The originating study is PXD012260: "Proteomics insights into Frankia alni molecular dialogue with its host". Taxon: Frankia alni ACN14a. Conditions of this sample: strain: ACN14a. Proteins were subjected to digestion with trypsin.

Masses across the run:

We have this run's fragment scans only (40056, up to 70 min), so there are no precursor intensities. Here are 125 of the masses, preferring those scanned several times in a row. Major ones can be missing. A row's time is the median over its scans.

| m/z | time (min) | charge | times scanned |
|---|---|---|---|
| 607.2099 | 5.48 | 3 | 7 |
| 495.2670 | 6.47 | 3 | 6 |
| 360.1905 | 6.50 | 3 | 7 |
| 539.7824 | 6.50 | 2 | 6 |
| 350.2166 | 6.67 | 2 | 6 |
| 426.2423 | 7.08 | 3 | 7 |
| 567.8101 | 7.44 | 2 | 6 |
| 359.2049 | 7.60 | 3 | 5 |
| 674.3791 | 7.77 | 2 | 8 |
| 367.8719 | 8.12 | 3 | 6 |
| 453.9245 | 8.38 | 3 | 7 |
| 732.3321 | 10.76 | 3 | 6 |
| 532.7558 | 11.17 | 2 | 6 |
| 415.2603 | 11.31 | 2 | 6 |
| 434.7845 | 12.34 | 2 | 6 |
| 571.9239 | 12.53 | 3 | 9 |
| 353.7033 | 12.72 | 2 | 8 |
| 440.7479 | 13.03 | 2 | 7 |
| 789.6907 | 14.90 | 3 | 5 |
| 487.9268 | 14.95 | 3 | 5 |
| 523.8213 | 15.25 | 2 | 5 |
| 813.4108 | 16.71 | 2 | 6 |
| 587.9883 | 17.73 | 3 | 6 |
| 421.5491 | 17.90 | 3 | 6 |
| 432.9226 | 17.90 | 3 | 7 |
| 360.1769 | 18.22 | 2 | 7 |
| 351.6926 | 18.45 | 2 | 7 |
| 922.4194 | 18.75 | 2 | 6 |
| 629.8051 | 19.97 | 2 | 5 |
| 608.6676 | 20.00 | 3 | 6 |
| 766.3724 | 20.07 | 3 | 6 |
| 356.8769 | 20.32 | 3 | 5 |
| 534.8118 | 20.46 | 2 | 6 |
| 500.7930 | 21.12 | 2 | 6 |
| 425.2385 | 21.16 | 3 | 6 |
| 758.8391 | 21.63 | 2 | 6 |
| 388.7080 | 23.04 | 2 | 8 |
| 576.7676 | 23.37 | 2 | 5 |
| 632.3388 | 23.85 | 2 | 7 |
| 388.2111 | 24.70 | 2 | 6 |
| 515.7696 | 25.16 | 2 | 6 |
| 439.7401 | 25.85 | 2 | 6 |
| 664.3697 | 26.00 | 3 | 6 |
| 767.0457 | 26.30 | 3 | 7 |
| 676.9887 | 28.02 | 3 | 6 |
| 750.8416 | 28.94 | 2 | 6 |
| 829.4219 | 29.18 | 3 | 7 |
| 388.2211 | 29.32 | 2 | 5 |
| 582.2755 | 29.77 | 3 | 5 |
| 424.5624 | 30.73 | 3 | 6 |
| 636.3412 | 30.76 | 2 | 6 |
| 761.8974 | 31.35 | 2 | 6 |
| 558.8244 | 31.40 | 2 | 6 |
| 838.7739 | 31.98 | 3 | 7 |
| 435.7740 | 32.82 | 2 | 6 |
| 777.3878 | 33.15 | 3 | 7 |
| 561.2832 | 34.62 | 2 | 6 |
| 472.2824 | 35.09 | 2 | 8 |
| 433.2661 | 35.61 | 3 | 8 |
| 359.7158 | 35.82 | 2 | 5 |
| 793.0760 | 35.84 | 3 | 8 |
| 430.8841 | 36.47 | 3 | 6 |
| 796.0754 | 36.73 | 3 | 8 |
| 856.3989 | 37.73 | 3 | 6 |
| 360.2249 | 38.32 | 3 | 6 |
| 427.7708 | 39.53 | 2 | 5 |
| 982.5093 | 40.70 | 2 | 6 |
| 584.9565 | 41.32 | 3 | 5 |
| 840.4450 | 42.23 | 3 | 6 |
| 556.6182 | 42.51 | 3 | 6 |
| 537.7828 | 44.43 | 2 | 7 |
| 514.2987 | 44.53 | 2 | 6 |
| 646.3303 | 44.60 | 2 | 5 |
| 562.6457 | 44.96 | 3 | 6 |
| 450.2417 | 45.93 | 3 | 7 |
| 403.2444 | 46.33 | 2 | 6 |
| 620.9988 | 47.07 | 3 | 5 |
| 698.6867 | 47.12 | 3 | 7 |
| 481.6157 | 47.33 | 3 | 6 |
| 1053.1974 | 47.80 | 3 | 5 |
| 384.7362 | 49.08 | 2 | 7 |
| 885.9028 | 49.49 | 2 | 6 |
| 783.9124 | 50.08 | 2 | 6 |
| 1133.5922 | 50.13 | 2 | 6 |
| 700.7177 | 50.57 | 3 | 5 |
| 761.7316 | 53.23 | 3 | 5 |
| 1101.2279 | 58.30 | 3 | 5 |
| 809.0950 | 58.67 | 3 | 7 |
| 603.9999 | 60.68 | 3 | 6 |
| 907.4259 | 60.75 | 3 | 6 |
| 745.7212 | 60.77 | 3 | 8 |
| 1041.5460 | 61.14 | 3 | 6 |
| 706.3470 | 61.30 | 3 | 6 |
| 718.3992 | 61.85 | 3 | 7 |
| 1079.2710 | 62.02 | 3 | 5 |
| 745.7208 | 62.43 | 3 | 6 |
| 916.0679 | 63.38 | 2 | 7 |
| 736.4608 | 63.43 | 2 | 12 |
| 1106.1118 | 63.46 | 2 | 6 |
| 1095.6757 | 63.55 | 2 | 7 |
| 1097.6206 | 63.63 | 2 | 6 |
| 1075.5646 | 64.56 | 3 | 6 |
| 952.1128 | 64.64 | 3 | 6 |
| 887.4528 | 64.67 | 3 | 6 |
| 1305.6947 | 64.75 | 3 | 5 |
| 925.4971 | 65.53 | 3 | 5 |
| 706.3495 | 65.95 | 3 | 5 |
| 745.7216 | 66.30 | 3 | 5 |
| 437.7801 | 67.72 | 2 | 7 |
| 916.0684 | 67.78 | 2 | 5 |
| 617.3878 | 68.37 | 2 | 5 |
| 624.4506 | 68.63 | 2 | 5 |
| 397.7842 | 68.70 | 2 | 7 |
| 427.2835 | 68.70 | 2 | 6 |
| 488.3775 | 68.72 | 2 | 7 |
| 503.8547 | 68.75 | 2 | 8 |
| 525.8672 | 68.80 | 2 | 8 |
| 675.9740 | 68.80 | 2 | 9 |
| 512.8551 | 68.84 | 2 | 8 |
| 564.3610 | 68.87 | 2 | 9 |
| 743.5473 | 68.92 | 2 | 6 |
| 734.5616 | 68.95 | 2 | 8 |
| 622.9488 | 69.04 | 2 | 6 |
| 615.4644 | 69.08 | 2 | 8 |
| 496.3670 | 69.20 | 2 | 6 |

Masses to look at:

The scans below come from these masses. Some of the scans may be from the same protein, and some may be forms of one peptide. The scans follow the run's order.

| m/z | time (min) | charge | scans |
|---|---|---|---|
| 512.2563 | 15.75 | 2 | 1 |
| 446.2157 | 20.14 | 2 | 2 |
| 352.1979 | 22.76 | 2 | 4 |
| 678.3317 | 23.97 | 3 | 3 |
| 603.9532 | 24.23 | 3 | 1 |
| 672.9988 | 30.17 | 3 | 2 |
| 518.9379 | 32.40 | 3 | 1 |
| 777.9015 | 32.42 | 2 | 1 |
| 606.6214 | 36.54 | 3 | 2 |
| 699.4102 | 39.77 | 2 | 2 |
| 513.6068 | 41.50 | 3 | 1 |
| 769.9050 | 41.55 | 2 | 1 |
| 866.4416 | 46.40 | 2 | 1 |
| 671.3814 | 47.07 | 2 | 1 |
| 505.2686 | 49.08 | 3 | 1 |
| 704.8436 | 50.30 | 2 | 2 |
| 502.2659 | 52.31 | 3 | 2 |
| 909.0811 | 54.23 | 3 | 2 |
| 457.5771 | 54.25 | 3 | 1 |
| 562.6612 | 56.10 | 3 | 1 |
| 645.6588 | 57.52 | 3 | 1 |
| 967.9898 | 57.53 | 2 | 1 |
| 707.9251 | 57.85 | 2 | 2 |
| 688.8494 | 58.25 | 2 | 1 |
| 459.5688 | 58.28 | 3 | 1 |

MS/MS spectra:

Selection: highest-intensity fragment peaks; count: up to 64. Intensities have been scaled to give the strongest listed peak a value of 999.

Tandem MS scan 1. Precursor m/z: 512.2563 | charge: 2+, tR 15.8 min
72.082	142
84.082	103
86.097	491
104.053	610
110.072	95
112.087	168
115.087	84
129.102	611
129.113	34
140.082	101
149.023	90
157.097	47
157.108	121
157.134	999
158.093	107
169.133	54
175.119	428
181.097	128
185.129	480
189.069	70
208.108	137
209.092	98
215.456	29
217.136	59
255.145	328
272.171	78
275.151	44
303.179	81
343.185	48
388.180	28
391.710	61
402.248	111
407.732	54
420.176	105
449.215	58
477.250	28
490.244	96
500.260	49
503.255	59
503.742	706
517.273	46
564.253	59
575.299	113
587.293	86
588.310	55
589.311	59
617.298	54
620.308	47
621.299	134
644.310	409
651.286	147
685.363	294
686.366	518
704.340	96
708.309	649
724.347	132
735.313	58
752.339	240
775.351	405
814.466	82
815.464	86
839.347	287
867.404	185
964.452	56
Fragment assignments:
- 175.119: y1
- 272.171: y2
- 575.299: y5
- 704.340: y6
- 867.404: y7
- 449.215: b3
- 621.299: b5
- 752.339: b6
- 157.108: y1-H2O
- 158.093: y1-NH3
- 255.145: y2-NH3
- 735.313: b6-NH3
- 129.113: a1
- 724.347: a6
- 503.255: precursor-H2O++
- 503.742: precursor-NH3++
- 104.053: imm M
- 112.087: imm R-NH3
Candidate peptides:
1. RYETAMPR	0.99
Probably mixed in: ALMGSNM[+15.9949]QR, charge 2, m/z 512.24; its peaks: b2 185.129, y2 303.179, y4 564.253, y5 651.286, y6 708.309, y7 839.347

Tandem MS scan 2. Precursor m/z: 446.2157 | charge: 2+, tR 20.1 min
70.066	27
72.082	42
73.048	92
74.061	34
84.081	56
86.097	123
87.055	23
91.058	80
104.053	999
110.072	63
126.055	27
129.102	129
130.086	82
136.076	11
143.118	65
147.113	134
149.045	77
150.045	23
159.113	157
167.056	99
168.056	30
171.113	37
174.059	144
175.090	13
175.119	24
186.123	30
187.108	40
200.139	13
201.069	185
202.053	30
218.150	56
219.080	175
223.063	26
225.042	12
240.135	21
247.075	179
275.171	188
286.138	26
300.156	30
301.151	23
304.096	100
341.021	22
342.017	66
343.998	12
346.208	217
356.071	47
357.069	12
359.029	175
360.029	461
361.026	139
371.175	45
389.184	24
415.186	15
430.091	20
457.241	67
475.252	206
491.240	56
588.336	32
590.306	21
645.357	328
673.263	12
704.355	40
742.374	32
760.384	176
Fragment assignments:
- 147.113: y1
- 218.150: y2
- 275.171: y3
- 346.208: y4
- 475.252: y5
- 588.336: y6
- 645.357: y7
- 760.384: y8
- 247.075: b2
- 304.096: b3
- 129.102: y1-H2O
- 130.086: y1-NH3
- 200.139: y2-H2O
- 457.241: y5-H2O
- 742.374: y8-H2O
- 219.080: a2
- 143.118: int(GI-CO)
- 171.113: int(GI)
- 286.138: int(DGI)
- 300.156: int(GIE)
- 84.081: imm K-NH3
- 86.097: imm L/I
- 104.053: imm M
Candidate peptides:
1. MDGIEAGAK	0.99

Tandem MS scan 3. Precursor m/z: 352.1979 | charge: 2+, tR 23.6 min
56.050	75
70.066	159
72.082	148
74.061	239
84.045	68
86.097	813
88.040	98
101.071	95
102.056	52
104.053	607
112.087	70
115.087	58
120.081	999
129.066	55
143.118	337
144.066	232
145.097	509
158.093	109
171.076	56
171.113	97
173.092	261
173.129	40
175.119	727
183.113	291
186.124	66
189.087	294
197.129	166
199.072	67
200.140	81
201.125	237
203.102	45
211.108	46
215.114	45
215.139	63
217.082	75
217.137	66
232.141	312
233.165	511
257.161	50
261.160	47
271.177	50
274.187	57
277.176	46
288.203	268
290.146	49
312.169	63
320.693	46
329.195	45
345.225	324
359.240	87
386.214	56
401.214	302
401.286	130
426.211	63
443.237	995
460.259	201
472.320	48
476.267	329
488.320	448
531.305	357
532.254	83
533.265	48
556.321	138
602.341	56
Fragment assignments:
- 175.119: y1
- 232.141: y2
- 329.195: y3
- 386.214: y4
- 443.237: y5
- 556.321: y6
- 261.160: b2
- 158.093: y1-NH3
- 215.114: y2-NH3
- 312.169: y3-NH3
- 426.211: y5-NH3
- 233.165: a2
- 143.118: int(LG-CO)
- 171.113: int(LG)
- 70.066: imm P
- 86.097: imm L/I
- 112.087: imm R-NH3
- 120.081: imm F
Candidate peptides:
1. FLGGPGR	0.99

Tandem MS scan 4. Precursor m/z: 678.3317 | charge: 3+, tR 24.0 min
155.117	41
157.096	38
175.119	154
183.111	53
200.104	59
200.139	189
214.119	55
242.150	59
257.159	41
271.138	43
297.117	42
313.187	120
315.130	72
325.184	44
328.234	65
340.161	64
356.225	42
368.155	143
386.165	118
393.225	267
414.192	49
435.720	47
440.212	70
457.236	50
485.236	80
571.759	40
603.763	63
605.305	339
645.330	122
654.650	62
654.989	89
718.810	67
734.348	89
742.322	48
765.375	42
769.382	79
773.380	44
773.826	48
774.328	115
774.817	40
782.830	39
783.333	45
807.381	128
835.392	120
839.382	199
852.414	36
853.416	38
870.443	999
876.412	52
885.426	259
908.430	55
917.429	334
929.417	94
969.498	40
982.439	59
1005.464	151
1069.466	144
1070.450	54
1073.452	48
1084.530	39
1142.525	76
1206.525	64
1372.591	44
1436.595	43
Fragment assignments:
- 175.119: y1
- 393.225: y3
- 605.305: y5
- 734.348: y6
- 835.392: y7
- 982.439: y8
- 1069.466: y9
- 1206.525: y10
- 603.763: y10++
- 1436.595: y12
- 718.810: y12++
- 782.830: y13++
- 839.382: y14++
- 917.429: y16++
- 654.650: y17+++
- 200.139: b2
- 257.159: b3
- 356.225: b4
- 1005.464: y9-CH4SO
- 1142.525: y10-CH4SO
- 773.826: y13-H2O++
- 774.328: y13-NH3++
- 807.381: y14-CH4SO++
- 885.426: y16-CH4SO++
- 908.430: y16-H2O++
- 183.111: b2-NH3
- 328.234: a4
- 368.155: int(TEH)
- 654.989: y17+++ isotope
- 783.333: y13++ isotope
Candidate peptides:
1. AKGVLQTEHSM[+15.9949]TEPDAFR	0.99

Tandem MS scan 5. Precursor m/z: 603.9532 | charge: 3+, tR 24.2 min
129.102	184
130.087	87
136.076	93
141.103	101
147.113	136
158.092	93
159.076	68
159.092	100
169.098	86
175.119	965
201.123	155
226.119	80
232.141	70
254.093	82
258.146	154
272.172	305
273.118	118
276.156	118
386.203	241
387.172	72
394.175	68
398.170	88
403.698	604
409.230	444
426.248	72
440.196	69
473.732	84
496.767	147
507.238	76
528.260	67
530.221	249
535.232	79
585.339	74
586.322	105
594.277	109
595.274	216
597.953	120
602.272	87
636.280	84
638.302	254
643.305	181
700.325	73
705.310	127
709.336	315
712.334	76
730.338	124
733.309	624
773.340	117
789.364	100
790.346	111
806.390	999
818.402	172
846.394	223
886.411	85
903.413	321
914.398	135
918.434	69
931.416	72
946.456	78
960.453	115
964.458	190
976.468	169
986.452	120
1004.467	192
Fragment assignments:
- 175.119: y1
- 272.172: y2
- 409.230: y3
- 638.302: y5
- 709.336: y6
- 806.390: y7
- 403.698: y7++
- 964.458: y9
- 602.272: b5
- 733.309: b6
- 846.394: b7
- 903.413: b8
- 1004.467: b9
- 158.092: y1-NH3
- 789.364: y7-NH3
- 946.456: y9-H2O
- 473.732: y9-H2O++
- 986.452: b9-H2O
- 705.310: a6
- 818.402: a7
- 976.468: a9
- 597.953: precursor-H2O+++
- 141.103: int(PA-CO)
- 159.076: int(GT)
- 169.098: int(PA)
- 398.170: int(PAND)
- 159.092: imm W
Candidate peptides:
1. WRDSGMIGTPANDHPR	0.99

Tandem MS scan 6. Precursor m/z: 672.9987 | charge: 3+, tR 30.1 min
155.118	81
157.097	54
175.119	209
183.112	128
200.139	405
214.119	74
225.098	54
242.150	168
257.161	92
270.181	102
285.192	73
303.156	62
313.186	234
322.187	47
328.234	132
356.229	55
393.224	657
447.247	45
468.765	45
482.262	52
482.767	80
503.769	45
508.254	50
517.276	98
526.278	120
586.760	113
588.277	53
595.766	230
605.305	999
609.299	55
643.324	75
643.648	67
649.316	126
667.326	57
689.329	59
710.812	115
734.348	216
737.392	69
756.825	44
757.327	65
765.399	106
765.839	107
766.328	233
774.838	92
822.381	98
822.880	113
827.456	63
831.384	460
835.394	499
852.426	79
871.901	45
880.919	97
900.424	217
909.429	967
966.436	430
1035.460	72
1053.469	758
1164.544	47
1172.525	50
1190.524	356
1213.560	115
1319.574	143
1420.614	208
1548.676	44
Compared with scan 4, the neutral mass is about 16.00 Da lighter. The peaks in common include that scan's b2, b3, b4, y1, y3, y5, y6 and y7. Moved by the same mass, divided by the ion's charge: that scan's y8 to 966.436, y9 to 1053.469, y10 to 1190.524, y10++ to 595.766, y12 to 1420.614.
Fragment assignments:
- 175.119: y1
- 322.187: y2
- 393.224: y3
- 508.254: y4
- 605.305: y5
- 303.156: y5++
- 734.348: y6
- 835.394: y7
- 966.436: y8
- 1053.469: y9
- 1190.524: y10
- 595.766: y10++
- 1319.574: y11
- 1420.614: y12
- 710.812: y12++
- 1548.676: y13
- 774.838: y13++
- 831.384: y14++
- 880.919: y15++
- 909.429: y16++
- 649.316: y17+++
- 200.139: b2
- 257.161: b3
- 356.229: b4
- 827.456: b8
- 482.767: b9++
- 526.278: b10++
- 588.277: y5-NH3
- 1035.460: y9-H2O
- 1172.525: y10-H2O
- 586.760: y10-H2O++
- 765.839: y13-H2O++
- 766.328: y13-NH3++
- 822.381: y14-H2O++
- 900.424: y16-H2O++
- 183.112: b2-NH3
- 517.276: b10-H2O++
- 328.234: a4
- 667.326: precursor-NH3+++
- 157.097: int(GV)
- 225.098: int(HS)
- 242.150: int(LQ)
- 270.181: int(GVL)
- 285.192: int(KGV)
- 822.880: y14-H2O++ isotope
Candidate peptides:
1. AKGVLQTEHSMTEPDAFR	0.99

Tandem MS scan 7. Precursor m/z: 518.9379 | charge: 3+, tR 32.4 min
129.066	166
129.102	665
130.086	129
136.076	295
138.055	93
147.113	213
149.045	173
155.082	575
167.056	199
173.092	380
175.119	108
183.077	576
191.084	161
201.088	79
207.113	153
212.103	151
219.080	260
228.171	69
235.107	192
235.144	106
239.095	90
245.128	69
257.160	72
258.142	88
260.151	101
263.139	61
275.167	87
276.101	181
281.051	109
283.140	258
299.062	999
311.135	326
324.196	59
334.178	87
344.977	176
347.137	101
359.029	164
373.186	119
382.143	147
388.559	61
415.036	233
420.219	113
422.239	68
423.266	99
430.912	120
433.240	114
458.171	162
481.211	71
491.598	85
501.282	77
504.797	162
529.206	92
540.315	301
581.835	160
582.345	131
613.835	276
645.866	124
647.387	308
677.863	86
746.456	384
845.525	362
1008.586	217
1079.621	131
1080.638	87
Fragment assignments:
- 147.113: y1
- 422.239: y3
- 260.151: y4++
- 647.387: y5
- 324.196: y5++
- 746.456: y6
- 845.525: y7
- 423.266: y7++
- 1008.586: y8
- 504.797: y8++
- 1079.621: y9
- 540.315: y9++
- 613.835: y10++
- 433.240: y11+++
- 677.863: y12++
- 201.088: b2
- 129.102: y1-H2O
- 130.086: y1-NH3
- 257.160: y2-H2O
- 258.142: y2-NH3
- 501.282: y4-H2O
- 581.835: y10-CH4SO++
- 645.866: y12-CH4SO++
- 183.077: b2-H2O
- 311.135: b4-H2O
- 458.171: b5-H2O
- 529.206: b6-H2O
- 173.092: a2
- 129.066: int(AG)
- 191.084: int(AM[+15.9949]-CO)
- 207.113: int(AY-CO)
- 219.080: int(AM[+15.9949])
- 228.171: int(VK)
- 235.107: int(AY)
- 235.144: int(YV-CO)
- 245.128: int(PF)
- 263.139: int(YV)
- 276.101: int(GAM[+15.9949])
- 334.178: int(AYV)
- 347.137: int(AGAM[+15.9949])
- 373.186: int(PFQ)
- 382.143: int(M[+15.9949]AY)
- 481.211: int(M[+15.9949]AYV)
- 136.076: imm Y
Candidate peptides:
1. EAGAM[+15.9949]AYVVKPFQK	0.99

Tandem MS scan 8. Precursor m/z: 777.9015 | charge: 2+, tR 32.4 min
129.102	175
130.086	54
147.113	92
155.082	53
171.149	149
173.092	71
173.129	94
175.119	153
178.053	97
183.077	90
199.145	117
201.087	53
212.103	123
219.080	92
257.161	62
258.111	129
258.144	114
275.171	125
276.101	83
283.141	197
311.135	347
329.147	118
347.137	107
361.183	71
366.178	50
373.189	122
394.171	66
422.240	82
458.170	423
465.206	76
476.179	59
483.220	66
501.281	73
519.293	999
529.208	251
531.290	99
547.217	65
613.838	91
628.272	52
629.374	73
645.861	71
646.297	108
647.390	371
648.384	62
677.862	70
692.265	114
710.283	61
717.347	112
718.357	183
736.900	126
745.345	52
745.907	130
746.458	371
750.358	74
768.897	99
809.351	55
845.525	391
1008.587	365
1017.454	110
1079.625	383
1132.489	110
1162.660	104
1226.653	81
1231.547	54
Same neutral mass as scan 7, at another charge and at about the same time. Recurring here: that scan's y3, y5, y6, y7, y8, y9, y10++ and y12++.
Fragment assignments:
- 147.113: y1
- 275.171: y2
- 422.240: y3
- 519.293: y4
- 647.390: y5
- 746.458: y6
- 845.525: y7
- 1008.587: y8
- 1079.625: y9
- 1226.653: y10
- 613.838: y10++
- 677.862: y12++
- 201.087: b2
- 258.111: b3
- 329.147: b4
- 476.179: b5
- 547.217: b6
- 710.283: b7
- 809.351: b8
- 129.102: y1-H2O
- 130.086: y1-NH3
- 257.161: y2-H2O
- 258.144: y2-NH3
- 501.281: y4-H2O
- 1162.660: y10-CH4SO
- 645.861: y12-CH4SO++
- 183.077: b2-H2O
- 311.135: b4-H2O
- 458.170: b5-H2O
- 483.220: b6-CH4SO
- 529.208: b6-H2O
- 692.265: b7-H2O
- 173.092: a2
- 745.907: precursor-CH4SO++
- 768.897: precursor-H2O++
- 219.080: int(AM[+15.9949])
- 276.101: int(GAM[+15.9949])
- 347.137: int(AGAM[+15.9949])
- 373.189: int(PFQ)
Candidate peptides:
1. EAGAM[+15.9949]AYVVKPFQK	0.99
Probably mixed in: VVVDKENTTIVDGGGEADAVADR, charge 3, m/z 777.39; its peaks: y1 175.119, b2 199.145, y3 361.183, y5 531.290, y11 1017.454, y12 1132.489

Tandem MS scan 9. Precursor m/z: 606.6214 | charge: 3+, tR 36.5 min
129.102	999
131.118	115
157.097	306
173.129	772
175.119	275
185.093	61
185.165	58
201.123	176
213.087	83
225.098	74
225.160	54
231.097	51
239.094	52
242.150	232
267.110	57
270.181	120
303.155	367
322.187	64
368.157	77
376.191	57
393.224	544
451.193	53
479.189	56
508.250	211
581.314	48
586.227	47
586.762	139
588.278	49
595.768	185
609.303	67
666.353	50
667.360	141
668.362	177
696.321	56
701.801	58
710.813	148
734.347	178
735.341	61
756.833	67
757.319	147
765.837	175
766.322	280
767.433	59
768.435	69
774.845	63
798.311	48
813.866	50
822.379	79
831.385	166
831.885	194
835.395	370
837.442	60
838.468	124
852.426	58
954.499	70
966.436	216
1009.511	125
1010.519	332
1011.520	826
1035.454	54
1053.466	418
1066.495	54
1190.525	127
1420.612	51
Compared with scan 6, the neutral mass is about 199.13 Da lighter. The peaks in common include scan 6's y8, y9, y10, y10++, y12, y12++, y13++ and y14++. Moved by the same mass: scan 6's b4 to 157.097 (b2 here).
Fragment assignments:
- 175.119: y1
- 322.187: y2
- 393.224: y3
- 508.250: y4
- 303.155: y5++
- 734.347: y6
- 835.395: y7
- 966.436: y8
- 1053.466: y9
- 1190.525: y10
- 595.768: y10++
- 1420.612: y12
- 710.813: y12++
- 774.845: y13++
- 831.385: y14++
- 157.097: b2
- 270.181: b3
- 852.426: b8
- 822.379: b15++
- 588.278: y5-NH3
- 1035.454: y9-H2O
- 586.762: y10-H2O++
- 701.801: y12-H2O++
- 765.837: y13-H2O++
- 766.322: y13-NH3++
- 1066.495: b10-H2O
- 813.866: b15-NH3++
- 129.102: a2
- 185.093: int(PD-CO)
- 213.087: int(PD)
- 225.098: int(HS)
- 231.097: int(TE)
- 242.150: int(LQ)
- 267.110: int(EH)
- 368.157: int(TEH)
- 831.885: y14++ isotope
Candidate peptides:
1. GVLQTEHSMTEPDAFR	0.99

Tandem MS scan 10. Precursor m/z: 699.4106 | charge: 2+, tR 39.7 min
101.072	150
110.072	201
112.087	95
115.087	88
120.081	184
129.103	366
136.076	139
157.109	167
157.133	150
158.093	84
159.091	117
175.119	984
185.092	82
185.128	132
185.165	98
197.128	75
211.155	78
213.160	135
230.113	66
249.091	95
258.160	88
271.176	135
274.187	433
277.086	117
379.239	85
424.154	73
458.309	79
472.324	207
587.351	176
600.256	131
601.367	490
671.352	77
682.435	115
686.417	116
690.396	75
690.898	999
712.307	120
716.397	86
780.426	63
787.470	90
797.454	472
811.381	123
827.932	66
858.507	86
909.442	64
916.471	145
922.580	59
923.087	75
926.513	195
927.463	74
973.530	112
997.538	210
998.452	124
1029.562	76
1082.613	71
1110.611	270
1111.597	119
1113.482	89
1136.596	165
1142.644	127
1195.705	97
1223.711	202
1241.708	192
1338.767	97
Fragment assignments:
- 175.119: y1
- 472.324: y4
- 601.367: y5
- 716.397: y6
- 916.471: y8
- 1029.562: y9
- 1142.644: y10
- 1241.708: y11
- 682.435: b6
- 797.454: b7
- 997.538: b9
- 1110.611: b10
- 1223.711: b11
- 157.109: y1-H2O
- 158.093: y1-NH3
- 271.176: y2-NH3
- 780.426: b7-NH3
- 1195.705: a11
- 690.396: precursor-H2O++
- 690.898: precursor-NH3++
- 185.165: int(VL-CO)
- 213.160: int(VL)
- 112.087: imm R-NH3
Candidate peptides:
1. RVLIAEDEALIR	0.99
Probably mixed in: LAQETSTTKYDATVEVAIR, charge 3, m/z 699.36; its peaks: b2 185.128, y4 458.309, y5 587.351, y6 686.417, y7 787.470, y8 858.507, y9 973.530, y10 1136.596

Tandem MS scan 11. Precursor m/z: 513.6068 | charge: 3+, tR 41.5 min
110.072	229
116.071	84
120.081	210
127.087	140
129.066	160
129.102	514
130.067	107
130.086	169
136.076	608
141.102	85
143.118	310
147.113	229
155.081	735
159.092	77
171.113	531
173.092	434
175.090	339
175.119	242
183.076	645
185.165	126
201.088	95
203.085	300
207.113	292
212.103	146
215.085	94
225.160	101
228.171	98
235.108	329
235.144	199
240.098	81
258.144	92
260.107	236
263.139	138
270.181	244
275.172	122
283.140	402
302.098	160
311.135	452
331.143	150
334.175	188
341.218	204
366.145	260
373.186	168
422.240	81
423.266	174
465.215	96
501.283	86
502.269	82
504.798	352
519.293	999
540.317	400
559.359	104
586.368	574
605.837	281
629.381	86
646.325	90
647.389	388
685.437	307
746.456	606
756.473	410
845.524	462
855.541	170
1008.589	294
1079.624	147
Relative to scan 8, the neutral mass is about 15.99 Da lighter. The peaks in common include scan 8's y2, y3, y4, y5, y6, y7, y8 and y9. Shifted by that mass, divided by the ion's charge: that scan's y10++ to 605.837.
Fragment assignments:
- 147.113: y1
- 275.172: y2
- 422.240: y3
- 519.293: y4
- 647.389: y5
- 746.456: y6
- 845.524: y7
- 423.266: y7++
- 1008.589: y8
- 504.798: y8++
- 1079.624: y9
- 540.317: y9++
- 605.837: y10++
- 201.088: b2
- 129.102: y1-H2O
- 130.086: y1-NH3
- 258.144: y2-NH3
- 501.283: y4-H2O
- 502.269: y4-NH3
- 183.076: b2-H2O
- 240.098: b3-H2O
- 311.135: b4-H2O
- 173.092: a2
- 129.066: int(AG)
- 175.090: int(AM-CO)
- 203.085: int(AM)
- 207.113: int(AY-CO)
- 228.171: int(VK)
- 235.108: int(AY)
- 235.144: int(YV-CO)
- 260.107: int(GAM)
- 263.139: int(YV)
- 331.143: int(AGAM)
- 334.175: int(AYV)
- 366.145: int(MAY)
- 373.186: int(PFQ)
- 465.215: int(MAYV)
- 120.081: imm F
- 136.076: imm Y
Candidate peptides:
1. EAGAMAYVVKPFQK	0.99

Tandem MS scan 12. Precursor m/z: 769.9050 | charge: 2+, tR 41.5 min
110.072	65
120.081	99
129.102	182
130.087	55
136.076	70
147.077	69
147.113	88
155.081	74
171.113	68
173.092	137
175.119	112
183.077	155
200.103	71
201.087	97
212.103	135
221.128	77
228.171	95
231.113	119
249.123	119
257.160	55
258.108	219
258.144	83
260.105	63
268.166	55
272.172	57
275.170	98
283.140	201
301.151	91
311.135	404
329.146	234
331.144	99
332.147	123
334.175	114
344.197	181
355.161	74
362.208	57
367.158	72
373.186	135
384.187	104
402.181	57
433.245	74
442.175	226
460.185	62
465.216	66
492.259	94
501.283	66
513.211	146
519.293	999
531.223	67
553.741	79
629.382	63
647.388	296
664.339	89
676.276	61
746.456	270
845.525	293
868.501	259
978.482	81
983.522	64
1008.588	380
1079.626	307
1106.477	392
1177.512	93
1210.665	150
Same neutral mass as scan 11, in a different charge state and at about the same time. Shared peaks include that scan's y1, y2, y4, y5, y6, y7, y8 and y9.
Fragment assignments:
- 147.113: y1
- 275.170: y2
- 519.293: y4
- 647.388: y5
- 746.456: y6
- 845.525: y7
- 1008.588: y8
- 1079.626: y9
- 1210.665: y10
- 201.087: b2
- 258.108: b3
- 329.146: b4
- 460.185: b5
- 531.223: b6
- 129.102: y1-H2O
- 130.087: y1-NH3
- 257.160: y2-H2O
- 258.144: y2-NH3
- 501.283: y4-H2O
- 183.077: b2-H2O
- 311.135: b4-H2O
- 442.175: b5-H2O
- 513.211: b6-H2O
- 676.276: b7-H2O
- 173.092: a2
- 301.151: a4
- 200.103: int(AGA)
- 228.171: int(VK)
- 260.105: int(GAM)
- 331.144: int(AGAM)
- 334.175: int(AYV)
- 362.208: int(YVV)
- 373.186: int(PFQ)
- 433.245: int(AYVV)
- 465.216: int(MAYV)
- 120.081: imm F
- 136.076: imm Y
Candidate peptides:
1. EAGAMAYVVKPFQK	0.99

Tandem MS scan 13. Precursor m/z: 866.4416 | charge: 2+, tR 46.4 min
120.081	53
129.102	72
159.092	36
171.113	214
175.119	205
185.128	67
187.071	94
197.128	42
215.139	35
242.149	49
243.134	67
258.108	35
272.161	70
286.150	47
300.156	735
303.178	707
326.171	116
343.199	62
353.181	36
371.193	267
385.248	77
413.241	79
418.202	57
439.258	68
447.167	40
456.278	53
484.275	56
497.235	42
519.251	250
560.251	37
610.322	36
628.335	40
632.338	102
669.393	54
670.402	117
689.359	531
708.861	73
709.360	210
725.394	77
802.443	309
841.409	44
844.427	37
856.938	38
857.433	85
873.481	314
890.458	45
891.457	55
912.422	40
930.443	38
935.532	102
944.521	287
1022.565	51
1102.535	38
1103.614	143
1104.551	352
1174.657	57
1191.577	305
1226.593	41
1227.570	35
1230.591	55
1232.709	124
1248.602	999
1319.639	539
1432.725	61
Fragment assignments:
- 175.119: y1
- 303.178: y2
- 418.202: y3
- 519.251: y4
- 632.338: y5
- 689.359: y6
- 802.443: y7
- 873.481: y8
- 944.521: y9
- 1104.551: y10
- 1191.577: y11
- 1248.602: y12
- 1319.639: y13
- 1432.725: y14
- 171.113: b2
- 300.156: b3
- 413.241: b4
- 484.275: b5
- 628.335: b7
- 930.443: b10
- 286.150: y2-NH3
- 1230.591: y12-H2O
- 610.322: b7-H2O
- 912.422: b10-H2O
- 272.161: a3
- 385.248: a4
- 857.433: precursor-H2O++
- 185.128: int(LA)
- 187.071: int(GE)
- 197.128: int(IT-H2O)
- 215.139: int(IT)
- 242.149: int(LAG)
- 243.134: int(EL)
- 371.193: int(GELA)
Candidate peptides:
1. IGELAGSC[+57.0215]AALGITDQR	0.99

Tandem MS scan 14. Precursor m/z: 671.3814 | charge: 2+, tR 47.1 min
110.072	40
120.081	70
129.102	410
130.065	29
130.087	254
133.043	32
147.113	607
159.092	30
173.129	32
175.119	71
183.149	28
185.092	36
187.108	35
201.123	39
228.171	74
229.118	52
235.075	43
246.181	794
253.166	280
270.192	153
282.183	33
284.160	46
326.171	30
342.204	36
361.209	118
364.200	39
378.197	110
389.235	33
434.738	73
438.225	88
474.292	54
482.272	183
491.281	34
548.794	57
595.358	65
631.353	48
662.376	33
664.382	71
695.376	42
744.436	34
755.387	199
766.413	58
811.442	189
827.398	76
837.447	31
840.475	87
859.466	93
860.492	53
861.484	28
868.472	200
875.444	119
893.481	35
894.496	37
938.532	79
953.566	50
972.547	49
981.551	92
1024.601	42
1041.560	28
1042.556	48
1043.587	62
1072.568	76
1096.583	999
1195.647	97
Fragment assignments:
- 147.113: y1
- 246.181: y2
- 361.209: y3
- 474.292: y4
- 860.492: y7
- 1072.568: y9
- 270.192: b2
- 482.272: b4
- 595.358: b5
- 755.387: b6
- 378.197: b6++
- 868.472: b7
- 434.738: b7++
- 981.551: b8
- 491.281: b8++
- 1096.583: b9
- 548.794: b9++
- 1195.647: b10
- 129.102: y1-H2O
- 130.087: y1-NH3
- 228.171: y2-H2O
- 253.166: b2-NH3
- 840.475: a7
- 953.566: a8
- 662.376: precursor-H2O++
- 201.123: int(DL-CO)
- 229.118: int(DL)
- 326.171: int(PDL)
- 342.204: int(ILD)
- 133.043: imm C(cam)
Candidate peptides:
1. LRPDLC[+57.0215]ILDVK	0.99

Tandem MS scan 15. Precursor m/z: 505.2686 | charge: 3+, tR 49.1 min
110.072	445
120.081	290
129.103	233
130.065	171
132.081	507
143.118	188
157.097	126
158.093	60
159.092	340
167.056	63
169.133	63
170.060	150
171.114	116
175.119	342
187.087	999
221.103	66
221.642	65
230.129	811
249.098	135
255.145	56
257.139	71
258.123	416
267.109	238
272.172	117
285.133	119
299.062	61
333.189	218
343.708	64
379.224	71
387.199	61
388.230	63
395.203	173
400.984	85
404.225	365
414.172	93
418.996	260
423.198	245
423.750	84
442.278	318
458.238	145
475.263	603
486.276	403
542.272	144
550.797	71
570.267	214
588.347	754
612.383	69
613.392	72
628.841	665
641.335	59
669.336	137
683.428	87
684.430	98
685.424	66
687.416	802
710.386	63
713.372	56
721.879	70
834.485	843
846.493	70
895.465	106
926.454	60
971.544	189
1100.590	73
Fragment assignments:
- 175.119: y1
- 333.189: y3
- 404.225: y4
- 475.263: y5
- 588.347: y6
- 687.416: y7
- 834.485: y8
- 971.544: y9
- 486.276: y9++
- 1100.590: y10
- 550.797: y10++
- 628.841: y12++
- 721.879: y13++
- 258.123: b2
- 926.454: b8
- 158.093: y1-NH3
- 387.199: y4-NH3
- 458.238: y5-NH3
- 713.372: y13-NH3++
- 230.129: a2
- 129.103: int(GV-CO)
- 157.097: int(GV)
- 249.098: int(EH-H2O)
- 257.139: int(HF-CO)
- 267.109: int(EH)
- 285.133: int(HF)
- 423.198: int(GVEH)
- 110.072: imm H
- 120.081: imm F
- 159.092: imm W
Candidate peptides:
1. AWGVEHFVLAAGTR	0.99

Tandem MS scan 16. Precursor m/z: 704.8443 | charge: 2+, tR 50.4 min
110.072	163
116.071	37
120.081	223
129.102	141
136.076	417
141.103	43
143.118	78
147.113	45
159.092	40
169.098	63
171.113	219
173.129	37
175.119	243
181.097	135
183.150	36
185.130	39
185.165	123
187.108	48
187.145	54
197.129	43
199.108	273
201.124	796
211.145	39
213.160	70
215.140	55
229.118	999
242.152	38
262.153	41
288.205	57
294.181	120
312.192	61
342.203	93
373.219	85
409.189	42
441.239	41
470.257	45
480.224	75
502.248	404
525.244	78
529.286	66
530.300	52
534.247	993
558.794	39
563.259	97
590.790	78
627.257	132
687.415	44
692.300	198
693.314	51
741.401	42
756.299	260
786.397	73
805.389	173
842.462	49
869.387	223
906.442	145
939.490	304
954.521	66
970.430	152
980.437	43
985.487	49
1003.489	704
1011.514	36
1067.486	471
Fragment assignments:
- 175.119: y1
- 262.153: y2
- 409.189: y3
- 480.224: y4
- 627.257: y5
- 756.299: y6
- 869.387: y7
- 970.430: y8
- 1067.486: y9
- 534.247: y9++
- 590.790: y10++
- 229.118: b2
- 342.203: b3
- 563.259: y5-CH4SO
- 692.300: y6-CH4SO
- 805.389: y7-CH4SO
- 906.442: y8-CH4SO
- 1003.489: y9-CH4SO
- 502.248: y9-CH4SO++
- 525.244: y9-H2O++
- 558.794: y10-CH4SO++
- 201.124: a2
- 171.113: int(PT-CO)
- 181.097: int(PT-H2O)
- 183.150: int(LP-CO)
- 187.145: int(TI-CO)
- 197.129: int(TI-H2O)
- 199.108: int(PT)
- 211.145: int(LP)
- 215.140: int(TI)
- 294.181: int(LPT-H2O)
- 312.192: int(LPT)
Candidate peptides:
1. DLLPTIEM[+15.9949]AM[+15.9949]SR	0.99

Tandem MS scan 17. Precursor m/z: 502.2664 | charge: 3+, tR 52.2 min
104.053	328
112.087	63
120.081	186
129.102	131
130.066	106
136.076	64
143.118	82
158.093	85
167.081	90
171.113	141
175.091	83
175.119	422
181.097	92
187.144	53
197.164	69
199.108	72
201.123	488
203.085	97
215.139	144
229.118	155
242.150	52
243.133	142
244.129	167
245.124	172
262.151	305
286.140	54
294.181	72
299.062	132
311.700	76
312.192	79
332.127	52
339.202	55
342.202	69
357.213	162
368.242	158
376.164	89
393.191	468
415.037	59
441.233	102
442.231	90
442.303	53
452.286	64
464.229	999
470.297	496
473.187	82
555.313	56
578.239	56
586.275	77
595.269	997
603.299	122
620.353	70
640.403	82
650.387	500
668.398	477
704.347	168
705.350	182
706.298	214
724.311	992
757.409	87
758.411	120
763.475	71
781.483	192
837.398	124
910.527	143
Fragment assignments:
- 175.119: y1
- 262.151: y2
- 393.191: y3
- 464.229: y4
- 595.269: y5
- 724.311: y6
- 837.398: y7
- 244.129: b2
- 357.213: b3
- 470.297: b4
- 668.398: b6
- 781.483: b7
- 910.527: b8
- 158.093: y1-NH3
- 245.124: y2-NH3
- 376.164: y3-NH3
- 578.239: y5-NH3
- 706.298: y6-H2O
- 339.202: b3-H2O
- 452.286: b4-H2O
- 650.387: b6-H2O
- 763.475: b7-H2O
- 442.303: a4
- 640.403: a6
- 171.113: int(PT-CO)
- 175.091: int(MA-CO)
- 181.097: int(PT-H2O)
- 187.144: int(TI-CO)
- 199.108: int(PT)
- 201.123: int(DL-CO)
- 203.085: int(MA)
- 215.139: int(TI)
- 229.118: int(DL)
- 243.133: int(IE)
- 294.181: int(LPT-H2O)
- 312.192: int(LPT)
- 332.127: int(EMA)
- 342.202: int(DLL)
- 441.233: int(PTIE)
- 104.053: imm M
- 112.087: imm R-NH3
Candidate peptides:
1. KDLLPTIEMAMSR	0.99

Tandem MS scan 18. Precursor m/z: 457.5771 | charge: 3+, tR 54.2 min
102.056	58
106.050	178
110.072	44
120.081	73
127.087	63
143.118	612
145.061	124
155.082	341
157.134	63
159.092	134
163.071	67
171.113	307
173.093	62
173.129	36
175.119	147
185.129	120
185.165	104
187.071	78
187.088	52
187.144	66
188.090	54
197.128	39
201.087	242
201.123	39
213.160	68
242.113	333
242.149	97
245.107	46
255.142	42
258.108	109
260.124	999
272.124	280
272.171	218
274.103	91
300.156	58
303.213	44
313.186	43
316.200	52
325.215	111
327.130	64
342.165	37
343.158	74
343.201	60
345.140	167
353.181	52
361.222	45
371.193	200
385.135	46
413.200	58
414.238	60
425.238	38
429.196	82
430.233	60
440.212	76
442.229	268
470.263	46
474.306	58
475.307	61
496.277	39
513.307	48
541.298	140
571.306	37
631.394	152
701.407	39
Fragment assignments:
- 106.050: y1
- 163.071: y2
- 260.124: y3
- 171.113: b2
- 242.149: b3
- 371.193: b4
- 442.229: b5
- 541.298: b6
- 145.061: y2-H2O
- 242.113: y3-H2O
- 353.181: b4-H2O
- 143.118: a2
- 343.201: a4
- 414.238: a5
- 513.307: a6
- 127.087: int(PG-CO)
- 155.082: int(PG)
- 157.134: int(AL-CO)
- 173.093: int(AE-CO)
- 173.129: int(LS-CO)
- 185.129: int(AL)
- 185.165: int(VL-CO)
- 187.071: int(GE)
- 201.087: int(AE)
- 201.123: int(LS)
- 213.160: int(VL)
- 258.108: int(GEA)
- 272.124: int(AEA)
- 274.103: int(SGE)
- 300.156: int(VAE)
- 345.140: int(SGEA)
- 102.056: imm E
Candidate peptides:
1. AVAEAVLSGEALPGS	0.99

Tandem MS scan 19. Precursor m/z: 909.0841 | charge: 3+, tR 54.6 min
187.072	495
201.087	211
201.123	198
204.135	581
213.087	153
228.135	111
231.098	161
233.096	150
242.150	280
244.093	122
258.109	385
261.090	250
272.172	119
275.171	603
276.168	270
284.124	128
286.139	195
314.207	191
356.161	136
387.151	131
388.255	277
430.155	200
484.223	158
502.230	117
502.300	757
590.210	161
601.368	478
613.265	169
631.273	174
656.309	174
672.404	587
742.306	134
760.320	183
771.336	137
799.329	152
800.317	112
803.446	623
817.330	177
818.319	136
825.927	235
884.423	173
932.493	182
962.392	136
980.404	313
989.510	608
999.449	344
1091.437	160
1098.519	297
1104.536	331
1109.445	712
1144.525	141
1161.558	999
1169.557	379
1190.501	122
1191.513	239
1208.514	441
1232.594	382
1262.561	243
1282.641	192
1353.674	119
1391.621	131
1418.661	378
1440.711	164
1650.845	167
Fragment assignments:
- 204.135: y2
- 275.171: y3
- 388.255: y4
- 502.300: y5
- 601.368: y6
- 672.404: y7
- 803.446: y8
- 932.493: y9
- 989.510: y10
- 1104.536: y11
- 1161.558: y12
- 1232.594: y13
- 1418.661: y15
- 261.090: b2
- 502.230: b4
- 631.273: b5
- 760.320: b6
- 980.404: b8
- 1109.445: b9
- 1208.514: b10
- 1144.525: y12-NH3
- 356.161: b3-H2O
- 484.223: b4-H2O
- 613.265: b5-H2O
- 742.306: b6-H2O
- 799.329: b7-H2O
- 800.317: b7-NH3
- 962.392: b8-H2O
- 1091.437: b9-H2O
- 1190.501: b10-H2O
- 233.096: a2
- 187.072: int(EG)
- 201.087: int(EA)
- 228.135: int(NL)
- 242.150: int(LQ)
- 244.093: int(AGD)
- 258.109: int(QE)
- 286.139: int(VGE)
- 387.151: int(QEE)
Candidate peptides:
1. EMLQEEGYEVVGEAGDGEMAVNLAGK	0.99

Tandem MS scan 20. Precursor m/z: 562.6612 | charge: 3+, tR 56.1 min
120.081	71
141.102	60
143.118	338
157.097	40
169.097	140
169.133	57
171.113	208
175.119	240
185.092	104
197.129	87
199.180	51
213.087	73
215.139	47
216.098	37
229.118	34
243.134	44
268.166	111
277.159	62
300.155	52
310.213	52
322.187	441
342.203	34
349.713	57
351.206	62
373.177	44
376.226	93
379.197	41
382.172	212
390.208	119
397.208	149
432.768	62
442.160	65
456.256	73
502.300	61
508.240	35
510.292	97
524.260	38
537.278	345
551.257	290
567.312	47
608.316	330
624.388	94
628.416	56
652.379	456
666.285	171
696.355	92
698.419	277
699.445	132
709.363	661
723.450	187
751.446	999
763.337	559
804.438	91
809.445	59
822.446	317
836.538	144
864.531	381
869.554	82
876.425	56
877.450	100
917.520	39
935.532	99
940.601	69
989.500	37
Fragment assignments:
- 175.119: y1
- 390.208: y3
- 537.278: y4
- 608.316: y5
- 709.363: y6
- 822.446: y7
- 935.532: y8
- 456.256: b4
- 277.159: b5++
- 652.379: b6
- 751.446: b7
- 376.226: b7++
- 864.531: b8
- 432.768: b8++
- 804.438: y7-H2O
- 917.520: y8-H2O
- 624.388: a6
- 723.450: a7
- 836.538: a8
- 141.102: int(AP-CO)
- 169.097: int(AP)
- 169.133: int(PV-CO)
- 197.129: int(PV)
- 215.139: int(LT)
- 216.098: int(SQ)
- 268.166: int(APV)
- 120.081: imm F
Candidate peptides:
1. DRIAPVVILTAFSQR	0.99
Probably mixed in: GLEPAVELLPDGGDFR, charge 3, m/z 562.29; its peaks: b2 171.113, b3 300.155, y2 322.187, b4 397.208, y5 551.257, b6 567.312, y6 666.285, b7 696.355, y7 763.337, b8 809.445, y8 876.425, y9 989.500

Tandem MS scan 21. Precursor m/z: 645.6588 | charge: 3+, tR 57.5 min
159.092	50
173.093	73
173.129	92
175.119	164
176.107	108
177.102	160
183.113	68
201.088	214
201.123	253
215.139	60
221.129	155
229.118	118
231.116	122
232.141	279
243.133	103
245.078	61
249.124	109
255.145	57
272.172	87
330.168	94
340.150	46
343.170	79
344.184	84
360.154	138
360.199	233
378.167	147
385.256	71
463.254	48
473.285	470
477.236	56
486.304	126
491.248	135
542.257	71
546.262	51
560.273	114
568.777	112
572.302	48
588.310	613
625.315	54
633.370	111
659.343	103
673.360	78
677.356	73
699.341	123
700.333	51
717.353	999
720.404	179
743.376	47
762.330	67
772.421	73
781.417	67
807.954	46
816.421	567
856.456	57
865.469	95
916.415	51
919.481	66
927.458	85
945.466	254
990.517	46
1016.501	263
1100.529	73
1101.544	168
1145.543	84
Fragment assignments:
- 175.119: y1
- 232.141: y2
- 360.199: y3
- 473.285: y4
- 588.310: y5
- 717.353: y6
- 816.421: y7
- 945.466: y8
- 1016.501: y9
- 1145.543: y10
- 249.124: b2
- 378.167: b3
- 491.248: b4
- 677.356: b6
- 919.481: b8
- 990.517: b9
- 343.170: y3-NH3
- 699.341: y6-H2O
- 700.333: y6-NH3
- 927.458: y8-H2O
- 360.154: b3-H2O
- 659.343: b6-H2O
- 772.421: b7-H2O
- 1101.544: b10-H2O
- 221.129: a2
- 463.254: a4
- 173.093: int(EA-CO)
- 173.129: int(SL-CO)
- 183.113: int(SL-H2O)
- 201.088: int(EA)
- 201.123: int(SL)
- 215.139: int(EI-CO)
- 229.118: int(EV)
- 243.133: int(EI)
- 245.078: int(ED)
- 330.168: int(SLE)
- 344.184: int(TEI)
Candidate peptides:
1. FTEIVSLEAEVEDLQGR	0.99
Probably mixed in: GFDGRPLIEDLSFTLPR, charge 3, m/z 645.01; its peaks: y2 272.172, y3 385.256, y4 486.304, y5 633.370, y6 720.404

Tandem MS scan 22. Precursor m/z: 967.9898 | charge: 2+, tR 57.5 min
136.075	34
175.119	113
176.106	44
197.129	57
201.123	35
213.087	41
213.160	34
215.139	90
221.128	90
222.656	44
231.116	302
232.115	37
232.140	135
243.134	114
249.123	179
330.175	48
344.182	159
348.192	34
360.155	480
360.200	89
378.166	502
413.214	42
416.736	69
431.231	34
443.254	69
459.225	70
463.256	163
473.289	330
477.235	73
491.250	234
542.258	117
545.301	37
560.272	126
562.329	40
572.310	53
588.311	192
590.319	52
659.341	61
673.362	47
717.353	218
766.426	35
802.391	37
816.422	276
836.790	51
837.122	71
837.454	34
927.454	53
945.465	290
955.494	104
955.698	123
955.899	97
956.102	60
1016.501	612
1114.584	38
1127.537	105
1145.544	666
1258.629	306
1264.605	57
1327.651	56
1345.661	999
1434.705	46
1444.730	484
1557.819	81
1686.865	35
Same neutral mass as scan 21, in a different charge state and at about the same time. Recurring here: scan 21's y3, y4, y5, y6, y7, y8, y9 and y10.
Fragment assignments:
- 175.119: y1
- 232.140: y2
- 360.200: y3
- 473.289: y4
- 588.311: y5
- 717.353: y6
- 816.422: y7
- 945.465: y8
- 1016.501: y9
- 1145.544: y10
- 1258.629: y11
- 1345.661: y12
- 1444.730: y13
- 1557.819: y14
- 1686.865: y15
- 249.123: b2
- 378.166: b3
- 491.250: b4
- 590.319: b5
- 927.454: y8-H2O
- 1127.537: y10-H2O
- 1327.651: y12-H2O
- 231.116: b2-H2O
- 360.155: b3-H2O
- 572.310: b5-H2O
- 659.341: b6-H2O
- 221.128: a2
- 463.256: a4
- 201.123: int(SL)
- 213.160: int(IV)
- 215.139: int(EI-CO)
- 243.134: int(EI)
- 344.182: int(TEI)
Candidate peptides:
1. FTEIVSLEAEVEDLQGR	0.99

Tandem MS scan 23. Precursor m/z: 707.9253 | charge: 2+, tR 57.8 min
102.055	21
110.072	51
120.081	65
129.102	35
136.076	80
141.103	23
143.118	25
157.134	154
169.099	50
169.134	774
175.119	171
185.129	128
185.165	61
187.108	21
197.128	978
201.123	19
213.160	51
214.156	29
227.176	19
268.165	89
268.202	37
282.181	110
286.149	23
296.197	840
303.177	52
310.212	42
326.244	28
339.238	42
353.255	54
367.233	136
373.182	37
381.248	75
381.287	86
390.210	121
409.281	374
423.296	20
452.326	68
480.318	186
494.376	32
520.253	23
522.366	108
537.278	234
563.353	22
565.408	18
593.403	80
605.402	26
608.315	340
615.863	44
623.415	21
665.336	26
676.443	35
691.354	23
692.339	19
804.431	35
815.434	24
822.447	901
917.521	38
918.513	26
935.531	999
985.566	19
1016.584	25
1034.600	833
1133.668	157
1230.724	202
Relative to scan 20, the neutral mass is about 271.13 Da lighter. Recurring here: that scan's y1, y3, y4, y5, y7 and y8. Shifted by that mass: scan 20's b4 to 185.129 (b2 here), b6 to 381.248 (b4 here), b7 to 480.318 (b5 here), b8 to 593.403 (b6 here).
Fragment assignments:
- 175.119: y1
- 303.177: y2
- 390.210: y3
- 537.278: y4
- 608.315: y5
- 822.447: y7
- 935.531: y8
- 1034.600: y9
- 1133.668: y10
- 1230.724: y11
- 615.863: y11++
- 185.129: b2
- 282.181: b3
- 381.248: b4
- 480.318: b5
- 593.403: b6
- 286.149: y2-NH3
- 373.182: y3-NH3
- 520.253: y4-NH3
- 691.354: y6-H2O
- 692.339: y6-NH3
- 804.431: y7-H2O
- 917.521: y8-H2O
- 918.513: y8-NH3
- 1016.584: y9-H2O
- 157.134: a2
- 353.255: a4
- 452.326: a5
- 565.408: a6
- 141.103: int(AP-CO)
- 169.099: int(AP)
- 169.134: int(PV-CO)
- 185.165: int(VI-CO)
- 197.128: int(PV)
- 213.160: int(VI)
- 227.176: int(IL)
- 268.165: int(APV)
- 296.197: int(PVV)
- 326.244: int(VIL)
- 367.233: int(APVV)
- 409.281: int(PVVI)
- 522.366: int(PVVIL)
- 623.415: int(PVVILT)
- 120.081: imm F
Candidate peptides:
1. IAPVVILTAFSQR	0.99

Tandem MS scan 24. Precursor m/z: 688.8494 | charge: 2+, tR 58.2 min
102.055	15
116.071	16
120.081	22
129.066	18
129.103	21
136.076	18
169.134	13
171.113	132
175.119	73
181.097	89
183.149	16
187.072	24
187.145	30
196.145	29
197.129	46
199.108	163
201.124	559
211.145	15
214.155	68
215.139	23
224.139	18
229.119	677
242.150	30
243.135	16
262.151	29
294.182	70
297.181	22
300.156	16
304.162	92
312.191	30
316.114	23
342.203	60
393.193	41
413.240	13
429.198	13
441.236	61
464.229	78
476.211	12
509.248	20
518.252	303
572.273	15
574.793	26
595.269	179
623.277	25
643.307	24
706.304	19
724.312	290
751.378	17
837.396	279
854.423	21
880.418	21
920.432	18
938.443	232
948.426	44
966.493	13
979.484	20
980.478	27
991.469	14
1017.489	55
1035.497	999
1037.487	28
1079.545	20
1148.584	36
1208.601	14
Relative to scan 16, the neutral mass is about 31.99 Da lighter. Recurring here: scan 16's b2, b3, y1 and y2. Shifted by that mass: scan 16's y5 to 595.269, y6 to 724.312, y7 to 837.396, y8 to 938.443, y9 to 1035.497.
Fragment assignments:
- 175.119: y1
- 262.151: y2
- 393.193: y3
- 464.229: y4
- 595.269: y5
- 724.312: y6
- 837.396: y7
- 938.443: y8
- 1035.497: y9
- 518.252: y9++
- 1148.584: y10
- 574.793: y10++
- 229.119: b2
- 342.203: b3
- 706.304: y6-H2O
- 920.432: y8-H2O
- 1017.489: y9-H2O
- 509.248: y9-H2O++
- 966.493: b9-H2O
- 201.124: a2
- 171.113: int(PT-CO)
- 181.097: int(PT-H2O)
- 183.149: int(LP-CO)
- 187.145: int(TI-CO)
- 197.129: int(TI-H2O)
- 199.108: int(PT)
- 211.145: int(LP)
- 215.139: int(TI)
- 243.135: int(IE)
- 294.182: int(LPT-H2O)
- 312.191: int(LPT)
- 441.236: int(PTIE)
- 572.273: int(PTIEM)
- 102.055: imm E
Candidate peptides:
1. DLLPTIEMAMSR	0.99
Probably mixed in: QIIGEELAEVVEKFGDER, charge 3, m/z 687.69; its peaks: b2 242.150, y2 304.162, y4 476.211, y5 623.277, y6 751.378, y7 880.418, y8 979.484

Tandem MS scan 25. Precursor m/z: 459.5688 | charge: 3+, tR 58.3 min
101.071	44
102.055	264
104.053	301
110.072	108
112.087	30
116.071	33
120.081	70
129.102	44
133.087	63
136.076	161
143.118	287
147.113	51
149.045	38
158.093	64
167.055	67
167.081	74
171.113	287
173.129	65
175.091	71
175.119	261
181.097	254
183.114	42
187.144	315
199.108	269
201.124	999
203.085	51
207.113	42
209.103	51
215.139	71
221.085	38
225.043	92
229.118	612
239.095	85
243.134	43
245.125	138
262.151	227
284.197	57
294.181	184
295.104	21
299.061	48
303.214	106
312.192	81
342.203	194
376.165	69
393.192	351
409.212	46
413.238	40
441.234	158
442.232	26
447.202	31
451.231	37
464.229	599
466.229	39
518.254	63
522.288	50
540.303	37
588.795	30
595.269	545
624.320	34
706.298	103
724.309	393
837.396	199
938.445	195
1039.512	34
Same neutral mass as scan 24, in a different charge state and at about the same time. The peaks in common include scan 24's y2, y3, y4, y5, y6, y7, y8 and y9++.
Fragment assignments:
- 175.119: y1
- 262.151: y2
- 393.192: y3
- 464.229: y4
- 595.269: y5
- 724.309: y6
- 837.396: y7
- 938.445: y8
- 518.254: y9++
- 229.118: b2
- 342.203: b3
- 540.303: b5
- 158.093: y1-NH3
- 245.125: y2-NH3
- 376.165: y3-NH3
- 447.202: y4-NH3
- 706.298: y6-H2O
- 522.288: b5-H2O
- 201.124: a2
- 171.113: int(PT-CO)
- 175.091: int(MA-CO)
- 181.097: int(PT-H2O)
- 187.144: int(TI-CO)
- 199.108: int(PT)
- 203.085: int(MA)
- 215.139: int(TI)
- 243.134: int(IE)
- 294.181: int(LPT-H2O)
- 312.192: int(LPT)
- 441.234: int(PTIE)
- 102.055: imm E
- 104.053: imm M
- 112.087: imm R-NH3
Candidate peptides:
1. DLLPTIEMAMSR	0.99

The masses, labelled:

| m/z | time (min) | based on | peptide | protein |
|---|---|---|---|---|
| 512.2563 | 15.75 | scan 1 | RYETAMPR | mshB2 |
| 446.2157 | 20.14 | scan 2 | MDGIEAGAK | Transcriptional regulatory protein PdtaR (Q0RGX5) |
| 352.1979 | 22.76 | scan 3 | FLGGPGR | mshB2 |
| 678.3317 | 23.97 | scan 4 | AKGVLQTEHSM[+15.9949]TEPDAFR | Transcriptional regulatory protein PdtaR (Q0RGX5) |
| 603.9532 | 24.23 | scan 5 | WRDSGMIGTPANDHPR | mshB2 |
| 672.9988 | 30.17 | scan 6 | AKGVLQTEHSMTEPDAFR | Transcriptional regulatory protein PdtaR (Q0RGX5) |
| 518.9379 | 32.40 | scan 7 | EAGAM[+15.9949]AYVVKPFQK | Transcriptional regulatory protein PdtaR (Q0RGX5) |
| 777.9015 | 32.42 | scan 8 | EAGAM[+15.9949]AYVVKPFQK | Transcriptional regulatory protein PdtaR (Q0RGX5) |
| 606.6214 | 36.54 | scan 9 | GVLQTEHSMTEPDAFR | Transcriptional regulatory protein PdtaR (Q0RGX5) |
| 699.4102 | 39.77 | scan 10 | RVLIAEDEALIR | Transcriptional regulatory protein PdtaR (Q0RGX5) |
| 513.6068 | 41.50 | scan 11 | EAGAMAYVVKPFQK | Transcriptional regulatory protein PdtaR (Q0RGX5) |
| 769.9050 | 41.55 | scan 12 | EAGAMAYVVKPFQK | Transcriptional regulatory protein PdtaR (Q0RGX5) |
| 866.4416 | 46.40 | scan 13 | IGELAGSC[+57.0215]AALGITDQR | mshB2 |
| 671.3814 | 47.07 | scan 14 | LRPDLC[+57.0215]ILDVK | Transcriptional regulatory protein PdtaR (Q0RGX5) |
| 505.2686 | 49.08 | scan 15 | AWGVEHFVLAAGTR | mshB2 |
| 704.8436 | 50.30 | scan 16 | DLLPTIEM[+15.9949]AM[+15.9949]SR | Transcriptional regulatory protein PdtaR (Q0RGX5) |
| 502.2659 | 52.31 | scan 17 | KDLLPTIEMAMSR | Transcriptional regulatory protein PdtaR (Q0RGX5) |
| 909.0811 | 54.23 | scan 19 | EMLQEEGYEVVGEAGDGEMAVNLAGK | Transcriptional regulatory protein PdtaR (Q0RGX5) |
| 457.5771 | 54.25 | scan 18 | AVAEAVLSGEALPGS | Transcriptional regulatory protein PdtaR (Q0RGX5) |
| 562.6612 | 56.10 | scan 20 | DRIAPVVILTAFSQR | Transcriptional regulatory protein PdtaR (Q0RGX5) |
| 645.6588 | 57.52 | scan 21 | FTEIVSLEAEVEDLQGR | Transcriptional regulatory protein PdtaR (Q0RGX5) |
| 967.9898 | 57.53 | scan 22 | FTEIVSLEAEVEDLQGR | Transcriptional regulatory protein PdtaR (Q0RGX5) |
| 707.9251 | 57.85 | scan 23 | IAPVVILTAFSQR | Transcriptional regulatory protein PdtaR (Q0RGX5) |
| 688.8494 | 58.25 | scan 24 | DLLPTIEMAMSR | Transcriptional regulatory protein PdtaR (Q0RGX5) |
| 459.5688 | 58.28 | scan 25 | DLLPTIEMAMSR | Transcriptional regulatory protein PdtaR (Q0RGX5) |

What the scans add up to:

- Scans 1, 3, 5, 13 and 15: 5 peptides of 1D-myo-inositol 2-acetamido-2-deoxy-alpha-D-glucopyranoside deacetylase 2 (mshB2, Q0RCR9). These scans cover residues 63-102, 174-181 and 261-274 of its 293 residues.
- Scans 2, 4, 6, 7, 8, 9, 10, 11, 12, 14, 16, 17, 18, 19, 20, 21, 22, 23, 24 and 25: 13 peptides of Transcriptional regulatory protein PdtaR (FRAAL4619, Q0RGX5). These scans cover residues 10-21, 26-62, 66-74, 78-92, 100-143, 153-170 and 185-199 of its 199 residues.